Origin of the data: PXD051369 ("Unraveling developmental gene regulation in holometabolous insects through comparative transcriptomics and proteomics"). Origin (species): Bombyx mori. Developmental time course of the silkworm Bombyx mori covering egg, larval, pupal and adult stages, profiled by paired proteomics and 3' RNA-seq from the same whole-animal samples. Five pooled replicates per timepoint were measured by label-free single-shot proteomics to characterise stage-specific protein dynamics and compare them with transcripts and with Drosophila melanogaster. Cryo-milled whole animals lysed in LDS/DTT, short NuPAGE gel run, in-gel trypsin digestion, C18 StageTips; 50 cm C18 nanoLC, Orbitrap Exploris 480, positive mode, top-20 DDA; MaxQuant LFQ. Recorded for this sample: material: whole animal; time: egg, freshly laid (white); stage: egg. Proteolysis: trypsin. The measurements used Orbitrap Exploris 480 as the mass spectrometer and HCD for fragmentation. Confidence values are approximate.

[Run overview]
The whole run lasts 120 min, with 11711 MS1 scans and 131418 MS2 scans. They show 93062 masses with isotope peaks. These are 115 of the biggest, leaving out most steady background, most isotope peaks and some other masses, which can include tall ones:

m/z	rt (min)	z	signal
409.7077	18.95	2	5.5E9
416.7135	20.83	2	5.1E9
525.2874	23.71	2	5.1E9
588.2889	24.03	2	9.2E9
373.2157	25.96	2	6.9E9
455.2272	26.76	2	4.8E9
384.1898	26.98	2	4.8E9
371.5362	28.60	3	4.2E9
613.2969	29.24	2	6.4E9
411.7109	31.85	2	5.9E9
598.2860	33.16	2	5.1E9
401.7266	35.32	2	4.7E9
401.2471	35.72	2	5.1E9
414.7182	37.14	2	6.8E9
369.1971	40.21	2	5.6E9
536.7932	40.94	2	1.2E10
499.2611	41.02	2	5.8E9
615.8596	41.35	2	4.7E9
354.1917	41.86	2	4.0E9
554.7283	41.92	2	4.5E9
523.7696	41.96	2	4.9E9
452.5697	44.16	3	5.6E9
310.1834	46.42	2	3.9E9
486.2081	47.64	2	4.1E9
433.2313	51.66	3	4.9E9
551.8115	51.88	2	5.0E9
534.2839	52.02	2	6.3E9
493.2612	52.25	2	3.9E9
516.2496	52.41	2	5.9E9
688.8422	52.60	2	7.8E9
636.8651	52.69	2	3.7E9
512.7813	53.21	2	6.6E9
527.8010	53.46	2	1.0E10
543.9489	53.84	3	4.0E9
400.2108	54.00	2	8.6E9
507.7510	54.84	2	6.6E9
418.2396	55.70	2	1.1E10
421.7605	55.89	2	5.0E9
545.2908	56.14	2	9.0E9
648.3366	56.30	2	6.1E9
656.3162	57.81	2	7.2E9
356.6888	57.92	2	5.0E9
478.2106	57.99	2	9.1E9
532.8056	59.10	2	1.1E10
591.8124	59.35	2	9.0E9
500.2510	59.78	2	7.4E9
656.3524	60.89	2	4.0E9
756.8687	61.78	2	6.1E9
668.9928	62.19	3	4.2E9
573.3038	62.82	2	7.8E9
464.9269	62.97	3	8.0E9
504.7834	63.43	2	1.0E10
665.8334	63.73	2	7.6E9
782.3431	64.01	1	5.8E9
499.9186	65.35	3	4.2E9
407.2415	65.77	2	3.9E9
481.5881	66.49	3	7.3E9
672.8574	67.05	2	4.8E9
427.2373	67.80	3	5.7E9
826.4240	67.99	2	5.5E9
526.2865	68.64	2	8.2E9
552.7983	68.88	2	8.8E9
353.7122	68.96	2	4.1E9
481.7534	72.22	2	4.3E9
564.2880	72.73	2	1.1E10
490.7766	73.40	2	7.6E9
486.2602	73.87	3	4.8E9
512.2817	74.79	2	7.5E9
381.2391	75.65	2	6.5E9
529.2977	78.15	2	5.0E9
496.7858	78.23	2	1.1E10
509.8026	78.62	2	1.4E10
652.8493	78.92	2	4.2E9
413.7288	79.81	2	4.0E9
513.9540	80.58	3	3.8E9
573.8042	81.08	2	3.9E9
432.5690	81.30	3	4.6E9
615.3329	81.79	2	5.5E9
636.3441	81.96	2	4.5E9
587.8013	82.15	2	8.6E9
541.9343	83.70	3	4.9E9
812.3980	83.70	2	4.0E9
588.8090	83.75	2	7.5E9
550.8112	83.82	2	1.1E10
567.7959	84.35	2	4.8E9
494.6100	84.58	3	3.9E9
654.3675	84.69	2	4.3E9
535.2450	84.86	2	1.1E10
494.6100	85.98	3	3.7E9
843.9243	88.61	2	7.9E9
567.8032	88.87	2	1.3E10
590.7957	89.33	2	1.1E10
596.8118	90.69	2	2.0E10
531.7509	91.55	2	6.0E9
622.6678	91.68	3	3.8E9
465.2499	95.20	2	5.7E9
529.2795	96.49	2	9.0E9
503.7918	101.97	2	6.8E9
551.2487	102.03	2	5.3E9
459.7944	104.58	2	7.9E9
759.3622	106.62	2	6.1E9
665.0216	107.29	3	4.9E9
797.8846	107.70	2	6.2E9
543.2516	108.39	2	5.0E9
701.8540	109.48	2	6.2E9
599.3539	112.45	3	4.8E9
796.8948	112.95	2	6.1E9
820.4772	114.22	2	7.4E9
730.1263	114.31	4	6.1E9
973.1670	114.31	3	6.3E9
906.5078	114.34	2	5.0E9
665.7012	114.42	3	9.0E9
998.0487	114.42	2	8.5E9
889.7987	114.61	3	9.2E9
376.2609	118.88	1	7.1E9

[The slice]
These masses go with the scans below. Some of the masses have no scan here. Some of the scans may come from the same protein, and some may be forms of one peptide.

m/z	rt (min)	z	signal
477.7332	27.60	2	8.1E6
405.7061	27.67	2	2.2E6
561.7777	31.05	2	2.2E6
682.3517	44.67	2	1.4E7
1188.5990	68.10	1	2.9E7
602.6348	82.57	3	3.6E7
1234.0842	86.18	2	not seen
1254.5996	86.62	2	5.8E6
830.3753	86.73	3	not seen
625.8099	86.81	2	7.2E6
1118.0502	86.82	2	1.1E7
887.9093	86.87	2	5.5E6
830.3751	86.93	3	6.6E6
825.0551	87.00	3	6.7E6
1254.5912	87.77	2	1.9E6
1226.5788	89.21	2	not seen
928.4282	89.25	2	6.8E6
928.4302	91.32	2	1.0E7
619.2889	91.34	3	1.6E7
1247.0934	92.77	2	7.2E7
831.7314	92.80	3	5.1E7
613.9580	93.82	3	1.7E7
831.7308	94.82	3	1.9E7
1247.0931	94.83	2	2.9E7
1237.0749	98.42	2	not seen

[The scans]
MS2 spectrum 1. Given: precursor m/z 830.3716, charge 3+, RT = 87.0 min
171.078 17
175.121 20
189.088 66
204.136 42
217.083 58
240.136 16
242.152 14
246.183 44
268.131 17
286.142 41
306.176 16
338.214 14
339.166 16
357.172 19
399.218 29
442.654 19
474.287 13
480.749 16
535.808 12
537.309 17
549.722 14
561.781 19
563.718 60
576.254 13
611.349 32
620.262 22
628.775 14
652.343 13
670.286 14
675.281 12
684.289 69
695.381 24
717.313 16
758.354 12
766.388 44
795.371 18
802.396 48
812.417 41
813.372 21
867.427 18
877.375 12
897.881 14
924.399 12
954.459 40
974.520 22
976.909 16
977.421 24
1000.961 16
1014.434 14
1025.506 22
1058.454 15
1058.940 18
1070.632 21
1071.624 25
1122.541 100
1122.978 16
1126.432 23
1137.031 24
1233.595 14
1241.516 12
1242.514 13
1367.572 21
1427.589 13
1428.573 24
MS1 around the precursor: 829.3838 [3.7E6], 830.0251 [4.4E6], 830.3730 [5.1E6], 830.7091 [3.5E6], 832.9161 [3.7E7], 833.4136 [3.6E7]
Putative peptide: SESGQDLEIEIQPASGDSAYQVK and a calcium ion in place of two protons (+37.947 Da), position not fixed by the fragments
Conf.: 90%
Peak annotations: 189.088: a2 | 217.083: b2 | 246.183: y2 | 537.309: y4 | 561.781: y11++ | 695.381: y6 | 717.313: b7 | 758.354: y21+++ | 867.427: y8 | 954.459: y9 | 1000.961: y18++ | 1025.506: y10 | 1122.541: y11 | 1126.432: b10 | 1137.031: y21++ | 1233.595: y12-NH3 | 1367.572: b12

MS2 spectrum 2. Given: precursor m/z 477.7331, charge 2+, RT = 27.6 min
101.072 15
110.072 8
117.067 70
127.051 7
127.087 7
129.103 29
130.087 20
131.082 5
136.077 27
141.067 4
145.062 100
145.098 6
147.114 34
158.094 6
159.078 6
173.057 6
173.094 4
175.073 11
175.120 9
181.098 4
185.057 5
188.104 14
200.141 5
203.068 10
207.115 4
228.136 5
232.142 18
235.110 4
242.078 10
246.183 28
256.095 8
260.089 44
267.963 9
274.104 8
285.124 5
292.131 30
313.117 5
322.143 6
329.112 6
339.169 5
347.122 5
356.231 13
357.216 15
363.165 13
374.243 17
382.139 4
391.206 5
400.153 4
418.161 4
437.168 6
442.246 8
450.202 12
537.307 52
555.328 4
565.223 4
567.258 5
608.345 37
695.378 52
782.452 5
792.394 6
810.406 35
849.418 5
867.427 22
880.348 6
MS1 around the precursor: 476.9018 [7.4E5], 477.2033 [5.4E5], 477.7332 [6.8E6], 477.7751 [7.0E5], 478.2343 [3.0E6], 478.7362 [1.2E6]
Against scan 1, the neutral mass is about 1534.64 Da lighter. Shared peaks include that scan's y2, y4, y6 and y8.
Putative peptide: SGDSAYQVK
Conf.: 99%
Peak annotations: 101.072: Q immonium | 117.067: a2 | 127.051: b2-H2O | 129.103: y1-H2O | 130.087: y1-NH3 | 131.082: internal-SA-CO | 136.077: Y immonium | 141.067: internal-SA-H2O | 145.062: b2 | 147.114: y1 | 159.078: internal-SA | 173.057: internal-GD | 175.073: internal-DS-CO | 185.057: internal-DS-H2O | 200.141: internal-QV-CO | 203.068: internal-DS | 207.115: internal-AY-CO | 228.136: internal-QV | 235.110: internal-AY | 242.078: b3-H2O | 246.183: y2 | 256.095: internal-DSA-H2O | 260.089: b3 | 274.104: internal-DSA | 292.131: internal-YQ | 322.143: internal-SAY | 329.112: b4-H2O | 347.122: b4 | 356.231: y3-H2O | 357.216: y3-NH3 | 374.243: y3 | 400.153: b5-H2O | 418.161: b5 | 437.168: internal-DSAY | 450.202: internal-SAYQ | 537.307: y4 | 608.345: y5 | 695.378: y6 | 792.394: y7-H2O | 810.406: y7 | 849.418: y8-H2O | 867.427: y8

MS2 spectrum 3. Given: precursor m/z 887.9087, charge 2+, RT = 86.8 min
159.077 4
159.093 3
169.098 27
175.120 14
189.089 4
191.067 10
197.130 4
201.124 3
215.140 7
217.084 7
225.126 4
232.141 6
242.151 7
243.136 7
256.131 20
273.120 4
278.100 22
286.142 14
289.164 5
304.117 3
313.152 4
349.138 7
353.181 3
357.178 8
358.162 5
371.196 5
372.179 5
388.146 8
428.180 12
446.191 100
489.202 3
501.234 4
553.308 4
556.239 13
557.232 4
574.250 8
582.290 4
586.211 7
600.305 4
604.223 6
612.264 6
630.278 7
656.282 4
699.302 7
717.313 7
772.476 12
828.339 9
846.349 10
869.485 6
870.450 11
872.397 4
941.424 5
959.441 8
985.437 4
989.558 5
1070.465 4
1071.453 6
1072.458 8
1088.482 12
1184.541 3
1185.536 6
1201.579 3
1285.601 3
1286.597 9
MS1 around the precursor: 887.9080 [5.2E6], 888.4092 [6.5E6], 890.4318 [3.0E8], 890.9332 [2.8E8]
Putative peptide: SESGQDLEIEIQPASGD
Conf.: 99%
Peak annotations: 159.077: internal-AS | 169.098: internal-PA | 189.089: a2 | 191.067: y2 | 215.140: internal-LE-CO | 217.084: b2 | 225.126: internal-LE-H2O | 242.151: internal-IQ | 243.136: internal-LE | 256.131: internal-PAS | 273.120: internal-SGQ | 278.100: y3 | 304.117: b3 | 313.152: internal-PASG | 349.138: y4 | 357.178: internal-QDL | 358.162: internal-DLE | 371.196: internal-EIQ | 372.179: internal-EIE | 388.146: internal-SGQD | 428.180: y5-H2O | 446.191: y5 | 489.202: b5 | 556.239: y6-H2O | 557.232: y6-NH3 | 574.250: y6 | 586.211: b6-H2O | 604.223: b6 | 699.302: b7-H2O | 717.313: b7 | 828.339: b8-H2O | 846.349: b8 | 941.424: b9-H2O | 959.441: b9 | 1070.465: b10-H2O | 1071.453: b10-NH3 | 1072.458: b10-NH3 isotope | 1088.482: b10 | 1184.541: b11-NH3 | 1201.579: b11

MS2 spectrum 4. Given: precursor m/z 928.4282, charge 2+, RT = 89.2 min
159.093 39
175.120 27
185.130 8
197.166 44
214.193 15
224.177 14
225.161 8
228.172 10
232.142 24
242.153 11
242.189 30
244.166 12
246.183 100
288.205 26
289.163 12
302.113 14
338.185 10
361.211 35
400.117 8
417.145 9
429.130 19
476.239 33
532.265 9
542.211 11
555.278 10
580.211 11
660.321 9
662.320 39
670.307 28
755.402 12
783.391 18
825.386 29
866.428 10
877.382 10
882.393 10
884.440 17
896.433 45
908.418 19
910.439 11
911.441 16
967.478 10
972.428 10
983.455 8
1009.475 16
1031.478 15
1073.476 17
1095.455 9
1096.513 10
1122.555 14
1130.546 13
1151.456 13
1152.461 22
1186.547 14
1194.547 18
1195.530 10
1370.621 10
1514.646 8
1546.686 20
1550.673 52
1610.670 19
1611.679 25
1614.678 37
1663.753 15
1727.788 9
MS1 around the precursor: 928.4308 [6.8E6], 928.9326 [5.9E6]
Putative peptide: KITD[Dehydrated]DDLTM[Oxidation]YWDDVK
Conf.: 30%
Close rivals: KITDD[Dehydrated]DLTM[Oxidation]YWDDVK (prob. 25%); KIT[Dehydrated]DDDLTM[Oxidation]YWDDVK (prob. 20%); KITDDD[Dehydrated]LTM[Oxidation]YWDDVK (prob. 10%)
The site of the modification is ambiguous.
Peak annotations (top candidate): 159.093: W immonium | 214.193: a2 | 224.177: b2-H2O | 225.161: b2-NH3 | 228.172: y2-H2O | 242.189: b2 | 246.183: y2 | 302.113: internal-WD | 361.211: y3 | 417.145: internal-WDD | 429.130: internal-TD[Dehydrated]DD | 476.239: y4 | 555.278: b5 | 580.211: internal-YWDD | 662.320: y5 | 670.307: b6 | 755.402: a7 | 783.391: b7 | 825.386: y6 | 866.428: b8-H2O | 884.440: b8 | 896.433: prec-CH4SO++ | 908.418: y7-CH4SO | 967.478: b9-CH4SO | 972.428: y7 | 1009.475: y8-CH4SO | 1031.478: b9 | 1073.476: y8 | 1122.555: y9-CH4SO | 1130.546: b10-CH4SO | 1186.547: y9 | 1194.547: b10 | 1546.686: b13-CH4SO | 1550.673: y13-CH4SO | 1610.670: b13 | 1611.679: b13 isotope | 1614.678: y13 | 1663.753: y14-CH4SO | 1727.788: y14

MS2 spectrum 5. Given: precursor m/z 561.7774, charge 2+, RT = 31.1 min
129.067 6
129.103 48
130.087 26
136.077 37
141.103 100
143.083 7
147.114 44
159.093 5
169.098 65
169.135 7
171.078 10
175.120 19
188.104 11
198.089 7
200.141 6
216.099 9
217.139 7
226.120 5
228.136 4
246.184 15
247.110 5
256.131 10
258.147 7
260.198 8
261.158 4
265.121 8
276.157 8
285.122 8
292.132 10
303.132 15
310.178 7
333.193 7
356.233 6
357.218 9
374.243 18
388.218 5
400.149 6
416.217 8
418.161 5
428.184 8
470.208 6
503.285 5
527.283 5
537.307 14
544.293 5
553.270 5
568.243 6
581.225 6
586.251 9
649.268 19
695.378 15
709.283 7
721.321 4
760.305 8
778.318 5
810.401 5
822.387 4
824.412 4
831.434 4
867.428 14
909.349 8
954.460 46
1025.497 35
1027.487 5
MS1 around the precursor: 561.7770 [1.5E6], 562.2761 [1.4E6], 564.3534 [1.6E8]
Compared with scan 2, this peptide measures about 168.09 Da heavier. Shared peaks include scan 2's y1, y2, y3, y4, y6, y7 and y8. Shifted by that mass: scan 2's b3 to 428.184 (b5 here), b5 to 586.251 (b7 here).
Putative peptide: PASGDSAYQVK
Conf.: 99%
Peak annotations: 129.103: y1-H2O | 130.087: y1-NH3 | 136.077: Y immonium | 141.103: a2 | 147.114: y1 | 169.098: b2 | 198.089: internal-ASG-H2O | 216.099: internal-ASG | 228.136: a3 | 246.184: y2 | 256.131: b3 | 292.132: internal-YQ | 356.233: y3-H2O | 357.218: y3-NH3 | 374.243: y3 | 428.184: b5 | 537.307: y4 | 553.270: prec-NH3++ | 568.243: b7-H2O | 586.251: b7 | 695.378: y6 | 810.401: y7 | 867.428: y8 | 954.460: y9 | 1025.497: y10

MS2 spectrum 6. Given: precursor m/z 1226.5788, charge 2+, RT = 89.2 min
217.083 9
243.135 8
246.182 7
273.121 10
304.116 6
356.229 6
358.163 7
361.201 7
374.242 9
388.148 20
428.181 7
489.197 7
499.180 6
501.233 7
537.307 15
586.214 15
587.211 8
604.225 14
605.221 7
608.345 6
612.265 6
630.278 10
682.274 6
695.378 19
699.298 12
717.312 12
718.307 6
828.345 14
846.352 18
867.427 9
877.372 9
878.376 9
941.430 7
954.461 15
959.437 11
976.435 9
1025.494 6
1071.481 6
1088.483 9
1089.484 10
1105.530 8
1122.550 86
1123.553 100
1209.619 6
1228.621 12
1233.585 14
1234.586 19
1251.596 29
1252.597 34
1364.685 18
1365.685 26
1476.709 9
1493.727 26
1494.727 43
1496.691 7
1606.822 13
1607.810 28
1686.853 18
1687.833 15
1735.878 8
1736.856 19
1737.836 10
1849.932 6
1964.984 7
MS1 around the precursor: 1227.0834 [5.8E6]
Compared with scan 1, this peptide measures about 36.95 Da lighter. Recurring here: that scan's b7, y2, y4, y6, y8, y9, y10 and y11.
Putative peptide: SESGQDLEIEIQ[Deamidated]PASGDSAYQVK
Conf.: 98%
Peak annotations: 217.083: b2 | 243.135: internal-LE | 246.182: y2 | 273.121: internal-SGQ | 304.116: b3 | 358.163: internal-DLE | 374.242: y3 | 388.148: internal-SGQD | 428.181: internal-PASGD | 489.197: b5 | 537.307: y4 | 586.214: b6-H2O | 604.225: b6 | 608.345: y5 | 695.378: y6 | 699.298: b7-H2O | 717.312: b7 | 828.345: b8-H2O | 846.352: b8 | 867.427: y8 | 941.430: b9-H2O | 954.461: y9 | 959.437: b9 | 1025.494: y10 | 1088.483: b10 | 1089.484: b10 isotope | 1105.530: y11-NH3 | 1122.550: y11 | 1123.553: y11 isotope | 1233.585: y12-H2O | 1234.586: y12-H2O isotope | 1251.596: y12 | 1252.597: y12 isotope | 1364.685: y13 | 1365.685: y13 isotope | 1476.709: y14-NH3 | 1493.727: y14 | 1494.727: y14 isotope | 1606.822: y15

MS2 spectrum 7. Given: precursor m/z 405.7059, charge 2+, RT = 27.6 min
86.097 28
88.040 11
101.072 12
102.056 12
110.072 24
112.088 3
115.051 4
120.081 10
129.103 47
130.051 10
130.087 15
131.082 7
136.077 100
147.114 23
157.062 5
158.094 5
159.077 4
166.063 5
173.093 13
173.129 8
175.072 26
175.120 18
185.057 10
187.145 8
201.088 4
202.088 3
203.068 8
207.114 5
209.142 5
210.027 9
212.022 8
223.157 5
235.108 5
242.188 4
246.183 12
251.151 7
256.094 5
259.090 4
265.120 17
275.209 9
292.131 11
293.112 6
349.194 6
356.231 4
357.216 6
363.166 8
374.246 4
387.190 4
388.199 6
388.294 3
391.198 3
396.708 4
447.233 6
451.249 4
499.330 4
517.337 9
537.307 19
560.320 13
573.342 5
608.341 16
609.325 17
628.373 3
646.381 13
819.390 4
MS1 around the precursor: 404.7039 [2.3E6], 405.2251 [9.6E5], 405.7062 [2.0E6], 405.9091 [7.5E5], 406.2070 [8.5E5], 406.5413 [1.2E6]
Against scan 2, the neutral mass is about 144.05 Da lighter. Shared peaks include scan 2's y1, y2, y3, y4 and y5. Shifted by that mass: that scan's b4 to 203.068 (b2 here).
Putative peptide: DSAYQVK
Conf.: 99%
Peak annotations: 88.040: a1 | 101.072: Q immonium | 129.103: y1-H2O | 130.087: y1-NH3 | 136.077: Y immonium | 147.114: y1 | 175.072: a2 | 185.057: b2-H2O | 203.068: b2 | 246.183: y2 | 256.094: b3-H2O | 356.231: y3-H2O | 357.216: y3-NH3 | 363.166: internal-AYQ | 374.246: y3 | 391.198: internal-YQV | 537.307: y4 | 608.341: y5

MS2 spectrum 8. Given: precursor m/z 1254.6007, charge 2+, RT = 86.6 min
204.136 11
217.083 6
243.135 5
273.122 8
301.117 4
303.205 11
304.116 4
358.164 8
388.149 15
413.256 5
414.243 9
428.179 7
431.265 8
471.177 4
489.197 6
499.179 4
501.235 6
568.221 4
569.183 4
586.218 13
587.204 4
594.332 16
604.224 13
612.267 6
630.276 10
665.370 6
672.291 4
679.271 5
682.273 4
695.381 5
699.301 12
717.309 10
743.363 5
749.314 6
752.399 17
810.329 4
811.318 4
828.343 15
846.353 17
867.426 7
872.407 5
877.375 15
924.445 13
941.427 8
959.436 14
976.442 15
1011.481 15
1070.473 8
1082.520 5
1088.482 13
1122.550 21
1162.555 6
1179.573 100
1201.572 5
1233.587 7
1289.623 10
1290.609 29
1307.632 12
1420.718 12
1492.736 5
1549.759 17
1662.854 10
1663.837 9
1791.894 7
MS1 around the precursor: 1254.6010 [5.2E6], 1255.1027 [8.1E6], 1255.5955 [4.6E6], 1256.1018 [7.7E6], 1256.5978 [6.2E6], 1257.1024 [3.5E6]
Putative peptide: no confident match

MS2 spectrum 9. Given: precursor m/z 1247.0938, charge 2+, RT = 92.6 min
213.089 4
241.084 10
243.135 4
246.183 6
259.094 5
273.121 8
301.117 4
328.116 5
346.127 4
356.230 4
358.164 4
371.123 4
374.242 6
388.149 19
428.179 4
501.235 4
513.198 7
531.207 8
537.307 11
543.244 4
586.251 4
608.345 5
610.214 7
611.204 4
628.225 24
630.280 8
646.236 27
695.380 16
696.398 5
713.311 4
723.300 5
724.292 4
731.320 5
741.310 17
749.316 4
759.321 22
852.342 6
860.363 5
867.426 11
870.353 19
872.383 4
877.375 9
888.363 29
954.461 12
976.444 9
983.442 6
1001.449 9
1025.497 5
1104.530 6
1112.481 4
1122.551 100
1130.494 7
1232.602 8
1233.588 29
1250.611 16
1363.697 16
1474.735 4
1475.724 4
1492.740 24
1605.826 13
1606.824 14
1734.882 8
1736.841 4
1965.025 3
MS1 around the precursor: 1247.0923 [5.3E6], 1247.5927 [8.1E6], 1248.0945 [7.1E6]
Relative to scan 1, the neutral mass is about 4.08 Da heavier. Recurring here: that scan's y2, y4, y6, y8, y9, y10 and y11. Moved by the same mass: scan 1's b10 to 1130.494.
Putative peptide: [Acetyl]-SESGQDLEIEIQPASGDSAYQVK
Conf.: 90%
Peak annotations: 241.084: b2-H2O | 243.135: internal-LE | 246.183: y2 | 259.094: b2 | 273.121: internal-SGQ | 301.117: internal-GQD | 328.116: b3-H2O | 346.127: b3 | 356.230: y3-H2O | 358.164: internal-DLE | 374.242: y3 | 388.149: internal-SGQD | 428.179: internal-PASGD | 513.198: b5-H2O | 531.207: b5 | 537.307: y4 | 608.345: y5 | 628.225: b6-H2O | 646.236: b6 | 695.380: y6 | 741.310: b7-H2O | 759.321: b7 | 860.363: a8 | 867.426: y8 | 870.353: b8-H2O | 888.363: b8 | 954.461: y9 | 983.442: b9-H2O | 1001.449: b9 | 1025.497: y10 | 1104.530: y11-H2O | 1112.481: b10-H2O | 1122.551: y11 | 1130.494: b10 | 1232.602: y12-H2O | 1233.588: y12-NH3 | 1250.611: y12 | 1363.697: y13 | 1474.735: y14-H2O | 1475.724: y14-NH3 | 1492.740: y14 | 1605.826: y15 | 1606.824: y15 isotope | 1734.882: y16

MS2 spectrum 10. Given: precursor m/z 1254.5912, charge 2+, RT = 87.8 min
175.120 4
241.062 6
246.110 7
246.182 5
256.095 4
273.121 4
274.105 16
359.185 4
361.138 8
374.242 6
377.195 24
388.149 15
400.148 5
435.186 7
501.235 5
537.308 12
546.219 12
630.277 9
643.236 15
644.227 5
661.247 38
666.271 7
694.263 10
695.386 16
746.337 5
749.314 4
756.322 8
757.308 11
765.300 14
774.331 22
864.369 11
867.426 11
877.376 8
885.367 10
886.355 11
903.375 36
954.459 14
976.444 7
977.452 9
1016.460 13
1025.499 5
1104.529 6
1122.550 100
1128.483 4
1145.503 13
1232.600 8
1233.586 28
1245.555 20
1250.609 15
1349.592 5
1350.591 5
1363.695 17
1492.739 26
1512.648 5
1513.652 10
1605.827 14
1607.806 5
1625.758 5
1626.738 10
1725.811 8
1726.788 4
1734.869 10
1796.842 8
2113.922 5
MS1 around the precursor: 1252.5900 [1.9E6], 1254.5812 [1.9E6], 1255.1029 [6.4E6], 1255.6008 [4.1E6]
Compared with scan 9, this peptide measures about 14.99 Da heavier. The peaks in common include that scan's y9, y10, y11, y12, y13, y14, y15 and y16. Shifted by that mass: that scan's b7 to 774.331, b8 to 903.375, b9 to 1016.460, b10 to 1145.503.
Putative peptide: [Carbamidomethyl]-SESGQDLEIEIQPASGDSAYQVK
Conf.: 70%
Peak annotations: 246.110: a2 | 246.182: y2 | 256.095: b2-H2O | 273.121: internal-SGQ | 274.105: b2 | 361.138: b3 | 374.242: y3 | 388.149: internal-SGQD | 400.148: b4-H2O | 537.308: y4 | 546.219: b5 | 643.236: b6-H2O | 661.247: b6 | 746.337: a7 | 756.322: b7-H2O | 757.308: b7-NH3 | 774.331: b7 | 867.426: y8 | 885.367: b8-H2O | 886.355: b8-NH3 | 903.375: b8 | 954.459: y9 | 1016.460: b9 | 1025.499: y10 | 1104.529: y11-H2O | 1122.550: y11 | 1128.483: b10-NH3 | 1145.503: b10 | 1232.600: y12-H2O | 1233.586: y12-NH3 | 1250.609: y12 | 1363.695: y13 | 1492.739: y14 | 1605.827: y15 | 1734.869: y16

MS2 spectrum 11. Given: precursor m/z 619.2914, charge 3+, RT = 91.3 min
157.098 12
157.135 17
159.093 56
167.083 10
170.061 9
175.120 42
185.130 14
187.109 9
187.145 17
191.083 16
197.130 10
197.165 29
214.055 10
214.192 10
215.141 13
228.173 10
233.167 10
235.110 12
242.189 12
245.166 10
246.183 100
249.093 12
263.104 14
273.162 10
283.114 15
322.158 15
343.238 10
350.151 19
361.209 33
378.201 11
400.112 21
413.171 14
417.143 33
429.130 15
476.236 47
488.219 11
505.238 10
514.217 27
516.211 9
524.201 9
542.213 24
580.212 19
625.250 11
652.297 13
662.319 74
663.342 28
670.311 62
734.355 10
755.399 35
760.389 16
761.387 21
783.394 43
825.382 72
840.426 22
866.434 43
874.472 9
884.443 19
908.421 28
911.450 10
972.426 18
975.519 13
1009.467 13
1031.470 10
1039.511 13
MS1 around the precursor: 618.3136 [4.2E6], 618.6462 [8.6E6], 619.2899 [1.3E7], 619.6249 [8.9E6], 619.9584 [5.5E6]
Putative peptide: KITD[Dehydrated]DDLTM[Oxidation]YWDDVK
Conf.: 30%
Close rivals: KITDD[Dehydrated]DLTM[Oxidation]YWDDVK (prob. 25%); KITDDD[Dehydrated]LTM[Oxidation]YWDDVK (prob. 25%)
The site of the modification is ambiguous.
Peak annotations (top candidate): 159.093: W immonium | 187.145: internal-IT-CO | 197.130: internal-IT-H2O | 214.192: a2 | 215.141: internal-IT | 228.173: y2-H2O | 242.189: b2 | 246.183: y2 | 249.093: internal-TM[Oxidation] | 322.158: internal-YW-CO | 343.238: b3 | 350.151: internal-YW | 361.209: y3 | 417.143: internal-WDD | 429.130: internal-TD[Dehydrated]DD | 476.236: y4 | 516.211: internal-WDDV | 580.212: internal-YWDD | 652.297: b6-H2O | 662.319: y5 | 670.311: b6 | 755.399: a7 | 783.394: b7 | 825.382: y6 | 866.434: b8-H2O | 884.443: b8 | 908.421: y7-CH4SO | 972.426: y7 | 1009.467: y8-CH4SO | 1031.470: b9

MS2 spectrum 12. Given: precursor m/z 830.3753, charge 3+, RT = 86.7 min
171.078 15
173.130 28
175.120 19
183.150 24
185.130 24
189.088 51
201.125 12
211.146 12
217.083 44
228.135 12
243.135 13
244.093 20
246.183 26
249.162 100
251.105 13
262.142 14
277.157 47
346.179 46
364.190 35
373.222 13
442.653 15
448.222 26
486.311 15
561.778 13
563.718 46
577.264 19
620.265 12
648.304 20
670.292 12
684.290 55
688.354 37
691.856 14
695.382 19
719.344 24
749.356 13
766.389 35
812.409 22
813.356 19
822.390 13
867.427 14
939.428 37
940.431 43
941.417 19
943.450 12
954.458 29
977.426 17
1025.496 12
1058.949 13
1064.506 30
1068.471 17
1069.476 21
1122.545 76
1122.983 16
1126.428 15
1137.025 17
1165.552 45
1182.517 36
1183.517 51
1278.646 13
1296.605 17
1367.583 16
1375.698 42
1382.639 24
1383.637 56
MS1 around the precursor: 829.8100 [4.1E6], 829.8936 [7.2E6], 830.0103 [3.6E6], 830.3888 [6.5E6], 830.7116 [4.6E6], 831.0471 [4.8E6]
Putative peptide: SESGQDLEIEIQPASGDSAYQVK plus a calcium ion in place of two protons (+37.947 Da), site not determined
Conf.: 40%
Peak annotations: 189.088: a2 | 217.083: b2 | 246.183: y2 | 561.778: y11++ | 695.382: y6 | 822.390: y15++ | 867.427: y8 | 943.450: y17++ | 954.458: y9 | 1025.496: y10 | 1122.545: y11 | 1126.428: b10 | 1137.025: y21++ | 1367.583: b12

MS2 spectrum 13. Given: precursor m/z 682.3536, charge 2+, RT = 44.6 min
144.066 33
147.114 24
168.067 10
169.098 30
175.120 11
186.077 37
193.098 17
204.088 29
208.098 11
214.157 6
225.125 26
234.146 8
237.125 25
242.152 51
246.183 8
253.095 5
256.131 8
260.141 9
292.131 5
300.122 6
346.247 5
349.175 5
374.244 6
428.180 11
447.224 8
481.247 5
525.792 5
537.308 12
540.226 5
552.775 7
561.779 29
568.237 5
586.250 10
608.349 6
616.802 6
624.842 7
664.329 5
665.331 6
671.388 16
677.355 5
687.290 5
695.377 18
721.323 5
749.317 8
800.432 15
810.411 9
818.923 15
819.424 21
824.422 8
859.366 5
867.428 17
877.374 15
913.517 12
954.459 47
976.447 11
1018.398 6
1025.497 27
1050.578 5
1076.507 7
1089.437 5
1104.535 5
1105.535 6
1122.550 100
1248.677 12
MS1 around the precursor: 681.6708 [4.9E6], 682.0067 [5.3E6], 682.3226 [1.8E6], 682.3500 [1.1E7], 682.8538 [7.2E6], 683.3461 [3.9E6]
Against scan 5, this peptide measures about 241.15 Da heavier. Recurring here: scan 5's y2, y3, y4, y6, y7, y8, y9 and y10.
Putative peptide: IQPASGDSAYQVK
Conf.: 99%
Peak annotations: 147.114: y1 | 169.098: internal-PA | 214.157: a2 | 225.125: b2-NH3 | 242.152: b2 | 246.183: y2 | 256.131: internal-PAS | 292.131: internal-YQ | 374.244: y3 | 428.180: internal-PASGD | 537.308: y4 | 552.775: y11-H2O++ | 561.779: y11++ | 608.349: y5 | 616.802: y12-H2O++ | 695.377: y6 | 810.411: y7 | 867.428: y8 | 954.459: y9 | 1025.497: y10 | 1104.535: y11-H2O | 1105.535: y11-H2O isotope | 1122.550: y11

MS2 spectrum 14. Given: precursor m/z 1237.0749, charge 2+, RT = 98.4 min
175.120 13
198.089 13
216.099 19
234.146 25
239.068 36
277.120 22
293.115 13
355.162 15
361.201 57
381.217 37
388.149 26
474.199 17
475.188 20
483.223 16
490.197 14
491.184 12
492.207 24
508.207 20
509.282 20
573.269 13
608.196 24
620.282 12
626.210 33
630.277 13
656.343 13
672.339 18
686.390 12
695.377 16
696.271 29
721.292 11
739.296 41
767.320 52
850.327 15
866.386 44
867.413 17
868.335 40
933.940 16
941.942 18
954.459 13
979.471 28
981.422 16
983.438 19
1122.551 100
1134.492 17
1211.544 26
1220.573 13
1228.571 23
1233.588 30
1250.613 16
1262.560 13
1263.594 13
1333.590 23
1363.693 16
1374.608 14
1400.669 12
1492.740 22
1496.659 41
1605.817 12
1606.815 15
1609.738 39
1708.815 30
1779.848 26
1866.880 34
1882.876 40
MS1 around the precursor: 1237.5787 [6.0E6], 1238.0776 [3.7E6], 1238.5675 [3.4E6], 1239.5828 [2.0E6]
Against scan 1, the neutral mass is about 15.96 Da lighter. Shared peaks include scan 1's y6, y9 and y11.
Putative peptide: SESGQDLEIEIQPASGDSAYQVK + a sodium ion in place of a proton (+21.982 Da) (site open)
Conf.: 90%
Peak annotations: 198.089: internal-ASG-H2O | 216.099: internal-ASG | 239.068: b2 | 388.149: internal-SGQD | 608.196: b6-H2O | 626.210: b6 | 695.377: y6 | 739.296: b7 | 850.327: b8-H2O | 868.335: b8 | 954.459: y9 | 981.422: b9 | 1122.551: y11 | 1228.571: prec-NH3++ | 1233.588: y12-NH3 | 1250.613: y12 | 1333.590: b12-H2O | 1363.693: y13 | 1492.740: y14 | 1605.817: y15 | 1606.815: y15 isotope

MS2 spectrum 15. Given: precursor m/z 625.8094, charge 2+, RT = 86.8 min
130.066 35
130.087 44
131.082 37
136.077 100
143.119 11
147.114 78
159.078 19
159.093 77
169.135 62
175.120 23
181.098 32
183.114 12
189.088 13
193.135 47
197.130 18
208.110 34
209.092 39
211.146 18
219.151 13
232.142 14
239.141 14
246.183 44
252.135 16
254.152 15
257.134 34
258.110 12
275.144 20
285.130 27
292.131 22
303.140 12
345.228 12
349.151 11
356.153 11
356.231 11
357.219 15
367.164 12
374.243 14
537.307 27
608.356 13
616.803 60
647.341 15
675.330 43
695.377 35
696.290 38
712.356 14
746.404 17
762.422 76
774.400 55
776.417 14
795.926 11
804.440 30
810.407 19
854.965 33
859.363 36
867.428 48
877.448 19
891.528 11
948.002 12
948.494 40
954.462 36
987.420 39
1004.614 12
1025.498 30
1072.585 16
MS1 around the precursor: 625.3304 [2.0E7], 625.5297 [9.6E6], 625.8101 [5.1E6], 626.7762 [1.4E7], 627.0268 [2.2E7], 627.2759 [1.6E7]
Against scan 13, this peptide measures about 113.09 Da lighter. Shared peaks include scan 13's y2, y3, y4, y6, y7, y8, y9 and y10.
Putative peptide: QPASGDSAYQVK
Conf.: 99%
Peak annotations: 130.087: y1-NH3 | 131.082: internal-AS-CO | 136.077: Y immonium | 147.114: y1 | 159.078: internal-AS | 208.110: b2-H2O | 209.092: b2-NH3 | 246.183: y2 | 292.131: internal-YQ | 356.231: y3-H2O | 357.219: y3-NH3 | 367.164: b4-NH3 | 374.243: y3 | 537.307: y4 | 616.803: prec-H2O++ | 695.377: y6 | 810.407: y7 | 859.363: b9-H2O | 867.428: y8 | 954.462: y9 | 987.420: b10-H2O | 1025.498: y10

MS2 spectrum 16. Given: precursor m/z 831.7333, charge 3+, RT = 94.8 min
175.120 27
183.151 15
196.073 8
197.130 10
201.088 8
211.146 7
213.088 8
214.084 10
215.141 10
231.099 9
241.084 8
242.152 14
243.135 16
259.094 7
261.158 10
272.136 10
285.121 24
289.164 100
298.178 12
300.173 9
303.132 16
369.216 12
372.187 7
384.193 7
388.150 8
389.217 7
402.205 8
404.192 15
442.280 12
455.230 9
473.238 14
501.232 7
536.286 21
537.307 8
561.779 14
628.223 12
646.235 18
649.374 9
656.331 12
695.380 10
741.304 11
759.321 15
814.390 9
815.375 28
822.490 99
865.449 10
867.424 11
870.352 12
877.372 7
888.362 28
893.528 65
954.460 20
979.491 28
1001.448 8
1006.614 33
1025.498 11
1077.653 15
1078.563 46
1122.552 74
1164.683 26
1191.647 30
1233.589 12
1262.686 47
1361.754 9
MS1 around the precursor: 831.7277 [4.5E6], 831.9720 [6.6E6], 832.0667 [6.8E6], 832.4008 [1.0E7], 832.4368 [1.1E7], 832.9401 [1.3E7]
Same neutral mass as scan 9, in a different charge state, but 2 min later. Shared peaks include scan 9's b8, b9, y4, y6, y8, y9, y10 and y11.
Putative peptide: [Acetyl]-SESGQDLEIEIQPASGDSAYQVK
Conf.: 85%
Peak annotations: 231.099: a2 | 241.084: b2-H2O | 259.094: b2 | 384.193: internal-QPAS | 388.150: internal-SGQD | 537.307: y4 | 561.779: y11++ | 628.223: b6-H2O | 646.235: b6 | 695.380: y6 | 741.304: b7-H2O | 759.321: b7 | 867.424: y8 | 870.352: b8-H2O | 888.362: b8 | 954.460: y9 | 1001.448: b9 | 1025.498: y10 | 1122.552: y11 | 1233.589: y12-NH3

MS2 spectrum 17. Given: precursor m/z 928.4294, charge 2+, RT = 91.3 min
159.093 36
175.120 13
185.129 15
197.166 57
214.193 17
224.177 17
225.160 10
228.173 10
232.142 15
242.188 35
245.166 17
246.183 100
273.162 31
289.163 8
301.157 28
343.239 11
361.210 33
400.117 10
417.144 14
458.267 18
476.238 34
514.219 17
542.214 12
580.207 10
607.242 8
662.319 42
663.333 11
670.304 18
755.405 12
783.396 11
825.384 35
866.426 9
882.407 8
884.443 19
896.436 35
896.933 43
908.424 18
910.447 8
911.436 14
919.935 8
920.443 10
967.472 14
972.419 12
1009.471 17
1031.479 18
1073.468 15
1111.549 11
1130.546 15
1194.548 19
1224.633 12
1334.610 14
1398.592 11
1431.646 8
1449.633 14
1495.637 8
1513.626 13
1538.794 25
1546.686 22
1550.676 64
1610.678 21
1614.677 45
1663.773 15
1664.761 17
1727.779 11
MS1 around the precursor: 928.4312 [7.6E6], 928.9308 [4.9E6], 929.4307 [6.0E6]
Putative peptide: KITDD[Dehydrated]DLTM[Oxidation]YWDDVK
Conf.: 45%
Close rivals: KITDDD[Dehydrated]LTM[Oxidation]YWDDVK (prob. 45%)
The site of the modification is ambiguous.
Peak annotations (top candidate): 159.093: W immonium | 214.193: a2 | 224.177: b2-H2O | 225.160: b2-NH3 | 228.173: y2-H2O | 242.188: b2 | 246.183: y2 | 343.239: b3 | 361.210: y3 | 417.144: internal-WDD | 458.267: b4 | 476.238: y4 | 580.207: internal-YWDD | 662.319: y5 | 670.304: b6 | 783.396: b7 | 825.384: y6 | 866.426: b8-H2O | 884.443: b8 | 896.436: prec-CH4SO++ | 896.933: prec-CH4SO++ isotope | 908.424: y7-CH4SO | 972.419: y7 | 1009.471: y8-CH4SO | 1031.479: b9 | 1073.468: y8 | 1130.546: b10-CH4SO | 1194.548: b10 | 1398.592: y11 | 1431.646: b12-CH4SO | 1449.633: y12-CH4SO | 1495.637: b12 | 1513.626: y12 | 1546.686: b13-CH4SO | 1550.676: y13-CH4SO | 1610.678: b13 | 1614.677: y13

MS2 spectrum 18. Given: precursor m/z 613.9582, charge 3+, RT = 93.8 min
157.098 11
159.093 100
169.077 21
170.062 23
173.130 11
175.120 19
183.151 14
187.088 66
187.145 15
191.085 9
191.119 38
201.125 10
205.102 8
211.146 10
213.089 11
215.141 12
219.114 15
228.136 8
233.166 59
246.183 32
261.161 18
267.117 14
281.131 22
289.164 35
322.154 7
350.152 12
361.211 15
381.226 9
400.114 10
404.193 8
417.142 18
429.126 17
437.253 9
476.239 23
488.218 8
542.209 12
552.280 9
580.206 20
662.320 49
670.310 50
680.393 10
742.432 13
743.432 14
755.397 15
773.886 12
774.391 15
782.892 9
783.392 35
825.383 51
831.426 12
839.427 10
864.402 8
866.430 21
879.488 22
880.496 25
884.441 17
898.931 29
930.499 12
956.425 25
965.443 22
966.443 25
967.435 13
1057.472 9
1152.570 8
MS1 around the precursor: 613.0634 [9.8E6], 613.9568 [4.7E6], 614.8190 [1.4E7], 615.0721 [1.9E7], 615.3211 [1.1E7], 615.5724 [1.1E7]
Putative peptide: KITD[Dehydrated]DDLTMYWDDVK
Conf.: 25%
Close rivals: KITDDD[Dehydrated]LTMYWDDVK (prob. 25%); KITDD[Dehydrated]DLTMYWDDVK (prob. 25%); KIT[Dehydrated]DDDLTMYWDDVK (prob. 15%)
The site of the modification is ambiguous.
Peak annotations (top candidate): 159.093: W immonium | 246.183: y2 | 361.211: y3 | 404.193: y6-H2O++ | 417.142: internal-WDD | 429.126: internal-TD[Dehydrated]DD | 476.239: y4 | 580.206: internal-YWDD | 662.320: y5 | 670.310: b6 | 755.397: a7 | 783.392: b7 | 825.383: y6 | 866.430: b8-H2O | 884.441: b8 | 956.425: y7 | 1057.472: y8

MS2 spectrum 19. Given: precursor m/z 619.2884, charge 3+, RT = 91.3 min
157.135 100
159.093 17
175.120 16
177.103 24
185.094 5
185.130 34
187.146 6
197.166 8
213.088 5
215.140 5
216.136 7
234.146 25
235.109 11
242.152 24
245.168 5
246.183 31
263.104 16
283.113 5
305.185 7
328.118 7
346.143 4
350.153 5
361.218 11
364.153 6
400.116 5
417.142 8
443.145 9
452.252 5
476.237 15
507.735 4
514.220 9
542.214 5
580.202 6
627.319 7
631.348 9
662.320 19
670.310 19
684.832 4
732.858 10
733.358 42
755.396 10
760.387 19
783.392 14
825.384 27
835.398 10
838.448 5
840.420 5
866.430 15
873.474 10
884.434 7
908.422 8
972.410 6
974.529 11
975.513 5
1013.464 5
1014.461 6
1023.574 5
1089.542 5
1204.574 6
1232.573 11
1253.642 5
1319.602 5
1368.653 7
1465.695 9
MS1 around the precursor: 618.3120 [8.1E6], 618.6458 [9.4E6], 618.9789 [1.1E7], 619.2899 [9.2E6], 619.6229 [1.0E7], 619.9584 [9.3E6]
Putative peptide: KITD[Dehydrated]DDLTM[Oxidation]YWDDVK
Conf.: 25%
Close rivals: KITDD[Dehydrated]DLTM[Oxidation]YWDDVK (prob. 25%); KITDDD[Dehydrated]LTM[Oxidation]YWDDVK (prob. 25%); KIT[Dehydrated]DDDLTM[Oxidation]YWDDVK (prob. 15%)
The site of the modification is ambiguous.
Peak annotations (top candidate): 159.093: W immonium | 246.183: y2 | 417.142: internal-WDD | 476.237: y4 | 507.735: b9-NH3++ | 662.320: y5 | 670.310: b6 | 755.396: a7 | 783.392: b7 | 825.384: y6 | 866.430: b8-H2O | 884.434: b8 | 908.422: y7-CH4SO | 972.410: y7 | 1013.464: b9-H2O | 1014.461: b9-NH3

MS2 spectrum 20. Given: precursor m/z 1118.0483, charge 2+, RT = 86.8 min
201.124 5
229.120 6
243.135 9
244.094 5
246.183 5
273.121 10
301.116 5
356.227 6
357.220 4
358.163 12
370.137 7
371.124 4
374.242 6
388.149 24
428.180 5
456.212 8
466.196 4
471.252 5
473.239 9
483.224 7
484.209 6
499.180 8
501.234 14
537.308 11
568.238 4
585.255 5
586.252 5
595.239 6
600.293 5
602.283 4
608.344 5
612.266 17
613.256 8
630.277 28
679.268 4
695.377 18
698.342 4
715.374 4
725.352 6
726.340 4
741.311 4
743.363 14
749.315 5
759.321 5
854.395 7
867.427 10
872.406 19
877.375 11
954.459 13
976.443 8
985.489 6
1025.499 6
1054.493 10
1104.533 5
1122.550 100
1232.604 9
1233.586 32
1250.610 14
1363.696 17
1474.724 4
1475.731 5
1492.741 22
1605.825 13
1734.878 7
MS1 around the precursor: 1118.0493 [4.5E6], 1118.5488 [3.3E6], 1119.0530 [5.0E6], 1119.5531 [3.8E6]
Relative to scan 13, this peptide measures about 871.39 Da heavier. Recurring here: scan 13's y3, y4, y5, y6, y8, y9, y10 and y11.
Putative peptide: SGQDLEIEIQPASGDSAYQVK
Conf.: 99%
Peak annotations: 201.124: internal-DL-CO | 229.120: internal-DL | 243.135: internal-LE | 244.094: internal-QD | 246.183: y2 | 273.121: b3 | 301.116: internal-GQD | 358.163: internal-DLE | 370.137: b4-H2O | 371.124: b4-NH3 | 374.242: y3 | 388.149: b4 | 428.180: internal-PASGD | 471.252: internal-DLEI | 473.239: a5 | 483.224: b5-H2O | 484.209: b5-NH3 | 501.234: b5 | 537.308: y4 | 602.283: a6 | 608.344: y5 | 612.266: b6-H2O | 613.256: b6-NH3 | 630.277: b6 | 695.377: y6 | 725.352: b7-H2O | 726.340: b7-NH3 | 743.363: b7 | 854.395: b8-H2O | 867.427: y8 | 872.406: b8 | 954.459: y9 | 985.489: b9 | 1025.499: y10 | 1104.533: y11-H2O | 1122.550: y11 | 1232.604: y12-H2O | 1233.586: y12-NH3 | 1250.610: y12 | 1363.696: y13 | 1474.724: y14-H2O | 1475.731: y14-H2O isotope | 1492.741: y14 | 1605.825: y15 | 1734.878: y16

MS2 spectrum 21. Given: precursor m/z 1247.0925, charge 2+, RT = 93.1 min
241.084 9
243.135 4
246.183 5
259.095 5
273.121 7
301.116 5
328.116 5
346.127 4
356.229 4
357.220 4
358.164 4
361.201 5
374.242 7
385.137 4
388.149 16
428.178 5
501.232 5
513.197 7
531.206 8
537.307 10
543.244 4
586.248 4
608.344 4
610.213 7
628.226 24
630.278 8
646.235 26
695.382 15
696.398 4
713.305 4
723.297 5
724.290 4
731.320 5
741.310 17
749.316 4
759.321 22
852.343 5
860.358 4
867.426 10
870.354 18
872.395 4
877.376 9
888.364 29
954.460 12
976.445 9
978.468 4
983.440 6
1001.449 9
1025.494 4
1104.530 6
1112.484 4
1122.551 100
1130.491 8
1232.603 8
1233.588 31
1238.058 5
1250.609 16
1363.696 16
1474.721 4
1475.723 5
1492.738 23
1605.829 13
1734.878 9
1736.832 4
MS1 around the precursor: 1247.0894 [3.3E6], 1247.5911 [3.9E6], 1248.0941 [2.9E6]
The same precursor as scan 9. Recurring here: that scan's y9, y10, y11, y12, y13, y14, y15 and y16.
Putative peptide: [Acetyl]-SESGQDLEIEIQPASGDSAYQVK
Conf.: 90%
Peak annotations: 241.084: b2-H2O | 243.135: internal-LE | 246.183: y2 | 259.095: b2 | 273.121: internal-SGQ | 301.116: internal-GQD | 328.116: b3-H2O | 346.127: b3 | 356.229: y3-H2O | 357.220: y3-NH3 | 358.164: internal-DLE | 374.242: y3 | 385.137: b4-H2O | 388.149: internal-SGQD | 428.178: internal-PASGD | 513.197: b5-H2O | 531.206: b5 | 537.307: y4 | 608.344: y5 | 628.226: b6-H2O | 646.235: b6 | 695.382: y6 | 741.310: b7-H2O | 759.321: b7 | 867.426: y8 | 870.354: b8-H2O | 888.364: b8 | 954.460: y9 | 983.440: b9-H2O | 1001.449: b9 | 1025.494: y10 | 1104.530: y11-H2O | 1112.484: b10-H2O | 1122.551: y11 | 1130.491: b10 | 1232.603: y12-H2O | 1233.588: y12-NH3 | 1250.609: y12 | 1363.696: y13 | 1474.721: y14-H2O | 1475.723: y14-NH3 | 1492.738: y14 | 1605.829: y15 | 1734.878: y16

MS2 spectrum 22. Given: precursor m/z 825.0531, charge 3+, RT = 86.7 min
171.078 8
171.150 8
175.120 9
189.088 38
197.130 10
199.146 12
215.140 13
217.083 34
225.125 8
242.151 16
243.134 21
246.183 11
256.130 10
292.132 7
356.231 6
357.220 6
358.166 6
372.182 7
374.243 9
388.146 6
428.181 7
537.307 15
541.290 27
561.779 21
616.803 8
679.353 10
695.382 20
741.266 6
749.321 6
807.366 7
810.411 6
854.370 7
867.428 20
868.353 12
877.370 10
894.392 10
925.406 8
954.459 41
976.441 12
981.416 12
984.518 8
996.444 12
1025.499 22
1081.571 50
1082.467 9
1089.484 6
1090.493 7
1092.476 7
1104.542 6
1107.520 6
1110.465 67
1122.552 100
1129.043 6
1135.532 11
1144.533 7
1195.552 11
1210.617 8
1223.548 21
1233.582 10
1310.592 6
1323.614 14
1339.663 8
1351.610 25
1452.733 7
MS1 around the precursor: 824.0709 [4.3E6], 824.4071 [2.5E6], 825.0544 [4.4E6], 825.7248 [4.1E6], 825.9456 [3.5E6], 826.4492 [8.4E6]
Same neutral mass as scan 14, in a different charge state, but 12 min earlier. A modification may sit on another residue here, which would move the fragments between the two sites. The peaks in common include that scan's y6, y9 and y11.
Putative peptide: SESGQDLEIEIQPASGDSAYQVK with a sodium ion in place of a proton (+21.982 Da); the site is not settled
Conf.: 90%
Peak annotations: 189.088: a2 | 215.140: internal-LE-CO | 217.083: b2 | 225.125: internal-LE-H2O | 242.151: internal-IQ | 243.134: internal-LE | 246.183: y2 | 256.130: internal-PAS | 292.132: internal-YQ | 356.231: y3-H2O | 357.220: y3-NH3 | 358.166: internal-DLE | 374.243: y3 | 388.146: internal-SGQD | 428.181: internal-PASGD | 537.307: y4 | 561.779: y11++ | 616.803: y12-H2O++ | 695.382: y6 | 810.411: y7 | 867.428: y8 | 954.459: y9 | 1025.499: y10 | 1082.467: a10 | 1104.542: y11-H2O | 1110.465: b10 | 1122.552: y11 | 1129.043: y21++ | 1195.552: a11 | 1223.548: b11 | 1233.582: y12-NH3 | 1323.614: a12 | 1351.610: b12

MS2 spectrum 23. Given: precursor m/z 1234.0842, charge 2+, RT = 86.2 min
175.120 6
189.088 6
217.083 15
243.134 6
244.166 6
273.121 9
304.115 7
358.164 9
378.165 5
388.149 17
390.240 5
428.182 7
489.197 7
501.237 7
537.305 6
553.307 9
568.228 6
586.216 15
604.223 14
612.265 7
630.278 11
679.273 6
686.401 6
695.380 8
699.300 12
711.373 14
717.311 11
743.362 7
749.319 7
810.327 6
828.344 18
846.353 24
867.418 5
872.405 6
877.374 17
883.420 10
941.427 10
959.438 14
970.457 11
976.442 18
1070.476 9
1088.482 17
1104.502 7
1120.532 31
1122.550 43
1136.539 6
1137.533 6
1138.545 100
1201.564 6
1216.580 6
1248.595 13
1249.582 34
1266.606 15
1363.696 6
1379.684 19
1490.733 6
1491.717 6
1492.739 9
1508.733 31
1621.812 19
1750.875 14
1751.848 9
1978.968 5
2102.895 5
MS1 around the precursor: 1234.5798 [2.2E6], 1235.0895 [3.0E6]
Putative peptide: unidentified

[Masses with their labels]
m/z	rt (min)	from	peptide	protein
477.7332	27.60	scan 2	SGDSAYQVK	VG
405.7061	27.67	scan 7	DSAYQVK	VG
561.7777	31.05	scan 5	PASGDSAYQVK	VG
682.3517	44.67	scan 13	IQPASGDSAYQVK	VG
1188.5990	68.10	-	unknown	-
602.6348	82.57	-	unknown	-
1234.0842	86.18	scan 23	unknown	-
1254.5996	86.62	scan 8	unknown	-
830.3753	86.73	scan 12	SESGQDLEIEIQPASGDSAYQVK, carrying a calcium ion in place of two protons (+37.947 Da) at an undetermined site (only a guess)	VG, if the peptide is right
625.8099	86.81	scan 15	QPASGDSAYQVK	VG
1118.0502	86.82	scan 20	SGQDLEIEIQPASGDSAYQVK	VG
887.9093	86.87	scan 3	SESGQDLEIEIQPASGD	VG
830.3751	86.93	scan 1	SESGQDLEIEIQPASGDSAYQVK with a calcium ion in place of two protons (+37.947 Da); the site is not settled	VG
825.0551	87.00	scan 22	SESGQDLEIEIQPASGDSAYQVK and a sodium ion in place of a proton (+21.982 Da), position not fixed by the fragments	VG
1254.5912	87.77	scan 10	[Carbamidomethyl]-SESGQDLEIEIQPASGDSAYQVK (uncertain)	VG, if the peptide is right
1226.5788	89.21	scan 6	SESGQDLEIEIQ[Deamidated]PASGDSAYQVK	VG
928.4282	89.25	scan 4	KITD[Dehydrated]DDLTM[Oxidation]YWDDVK (site uncertain)	VG
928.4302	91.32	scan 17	KITDD[Dehydrated]DLTM[Oxidation]YWDDVK (site uncertain)	VG
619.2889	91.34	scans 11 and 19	KITD[Dehydrated]DDLTM[Oxidation]YWDDVK (site uncertain)	VG
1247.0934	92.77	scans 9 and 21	[Acetyl]-SESGQDLEIEIQPASGDSAYQVK	VG
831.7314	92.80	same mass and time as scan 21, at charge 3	[Acetyl]-SESGQDLEIEIQPASGDSAYQVK	VG
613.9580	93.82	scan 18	KITD[Dehydrated]DDLTMYWDDVK (site uncertain)	VG
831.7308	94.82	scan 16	[Acetyl]-SESGQDLEIEIQPASGDSAYQVK	VG
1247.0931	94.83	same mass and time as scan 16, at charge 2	[Acetyl]-SESGQDLEIEIQPASGDSAYQVK	VG
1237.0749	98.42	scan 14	SESGQDLEIEIQPASGDSAYQVK + a sodium ion in place of a proton (+21.982 Da) (site open)	VG

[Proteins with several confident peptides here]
- Scans 1, 2, 3, 4, 5, 6, 7, 9, 11, 13, 14, 15, 16, 17, 18, 19, 20, 21 and 22: 9 peptides of Vitellogenin (VG, Q27309). These scans cover residues 1511-1533 and 1540-1554 of its 1782 residues. Scans 10 and 12 may belong here too.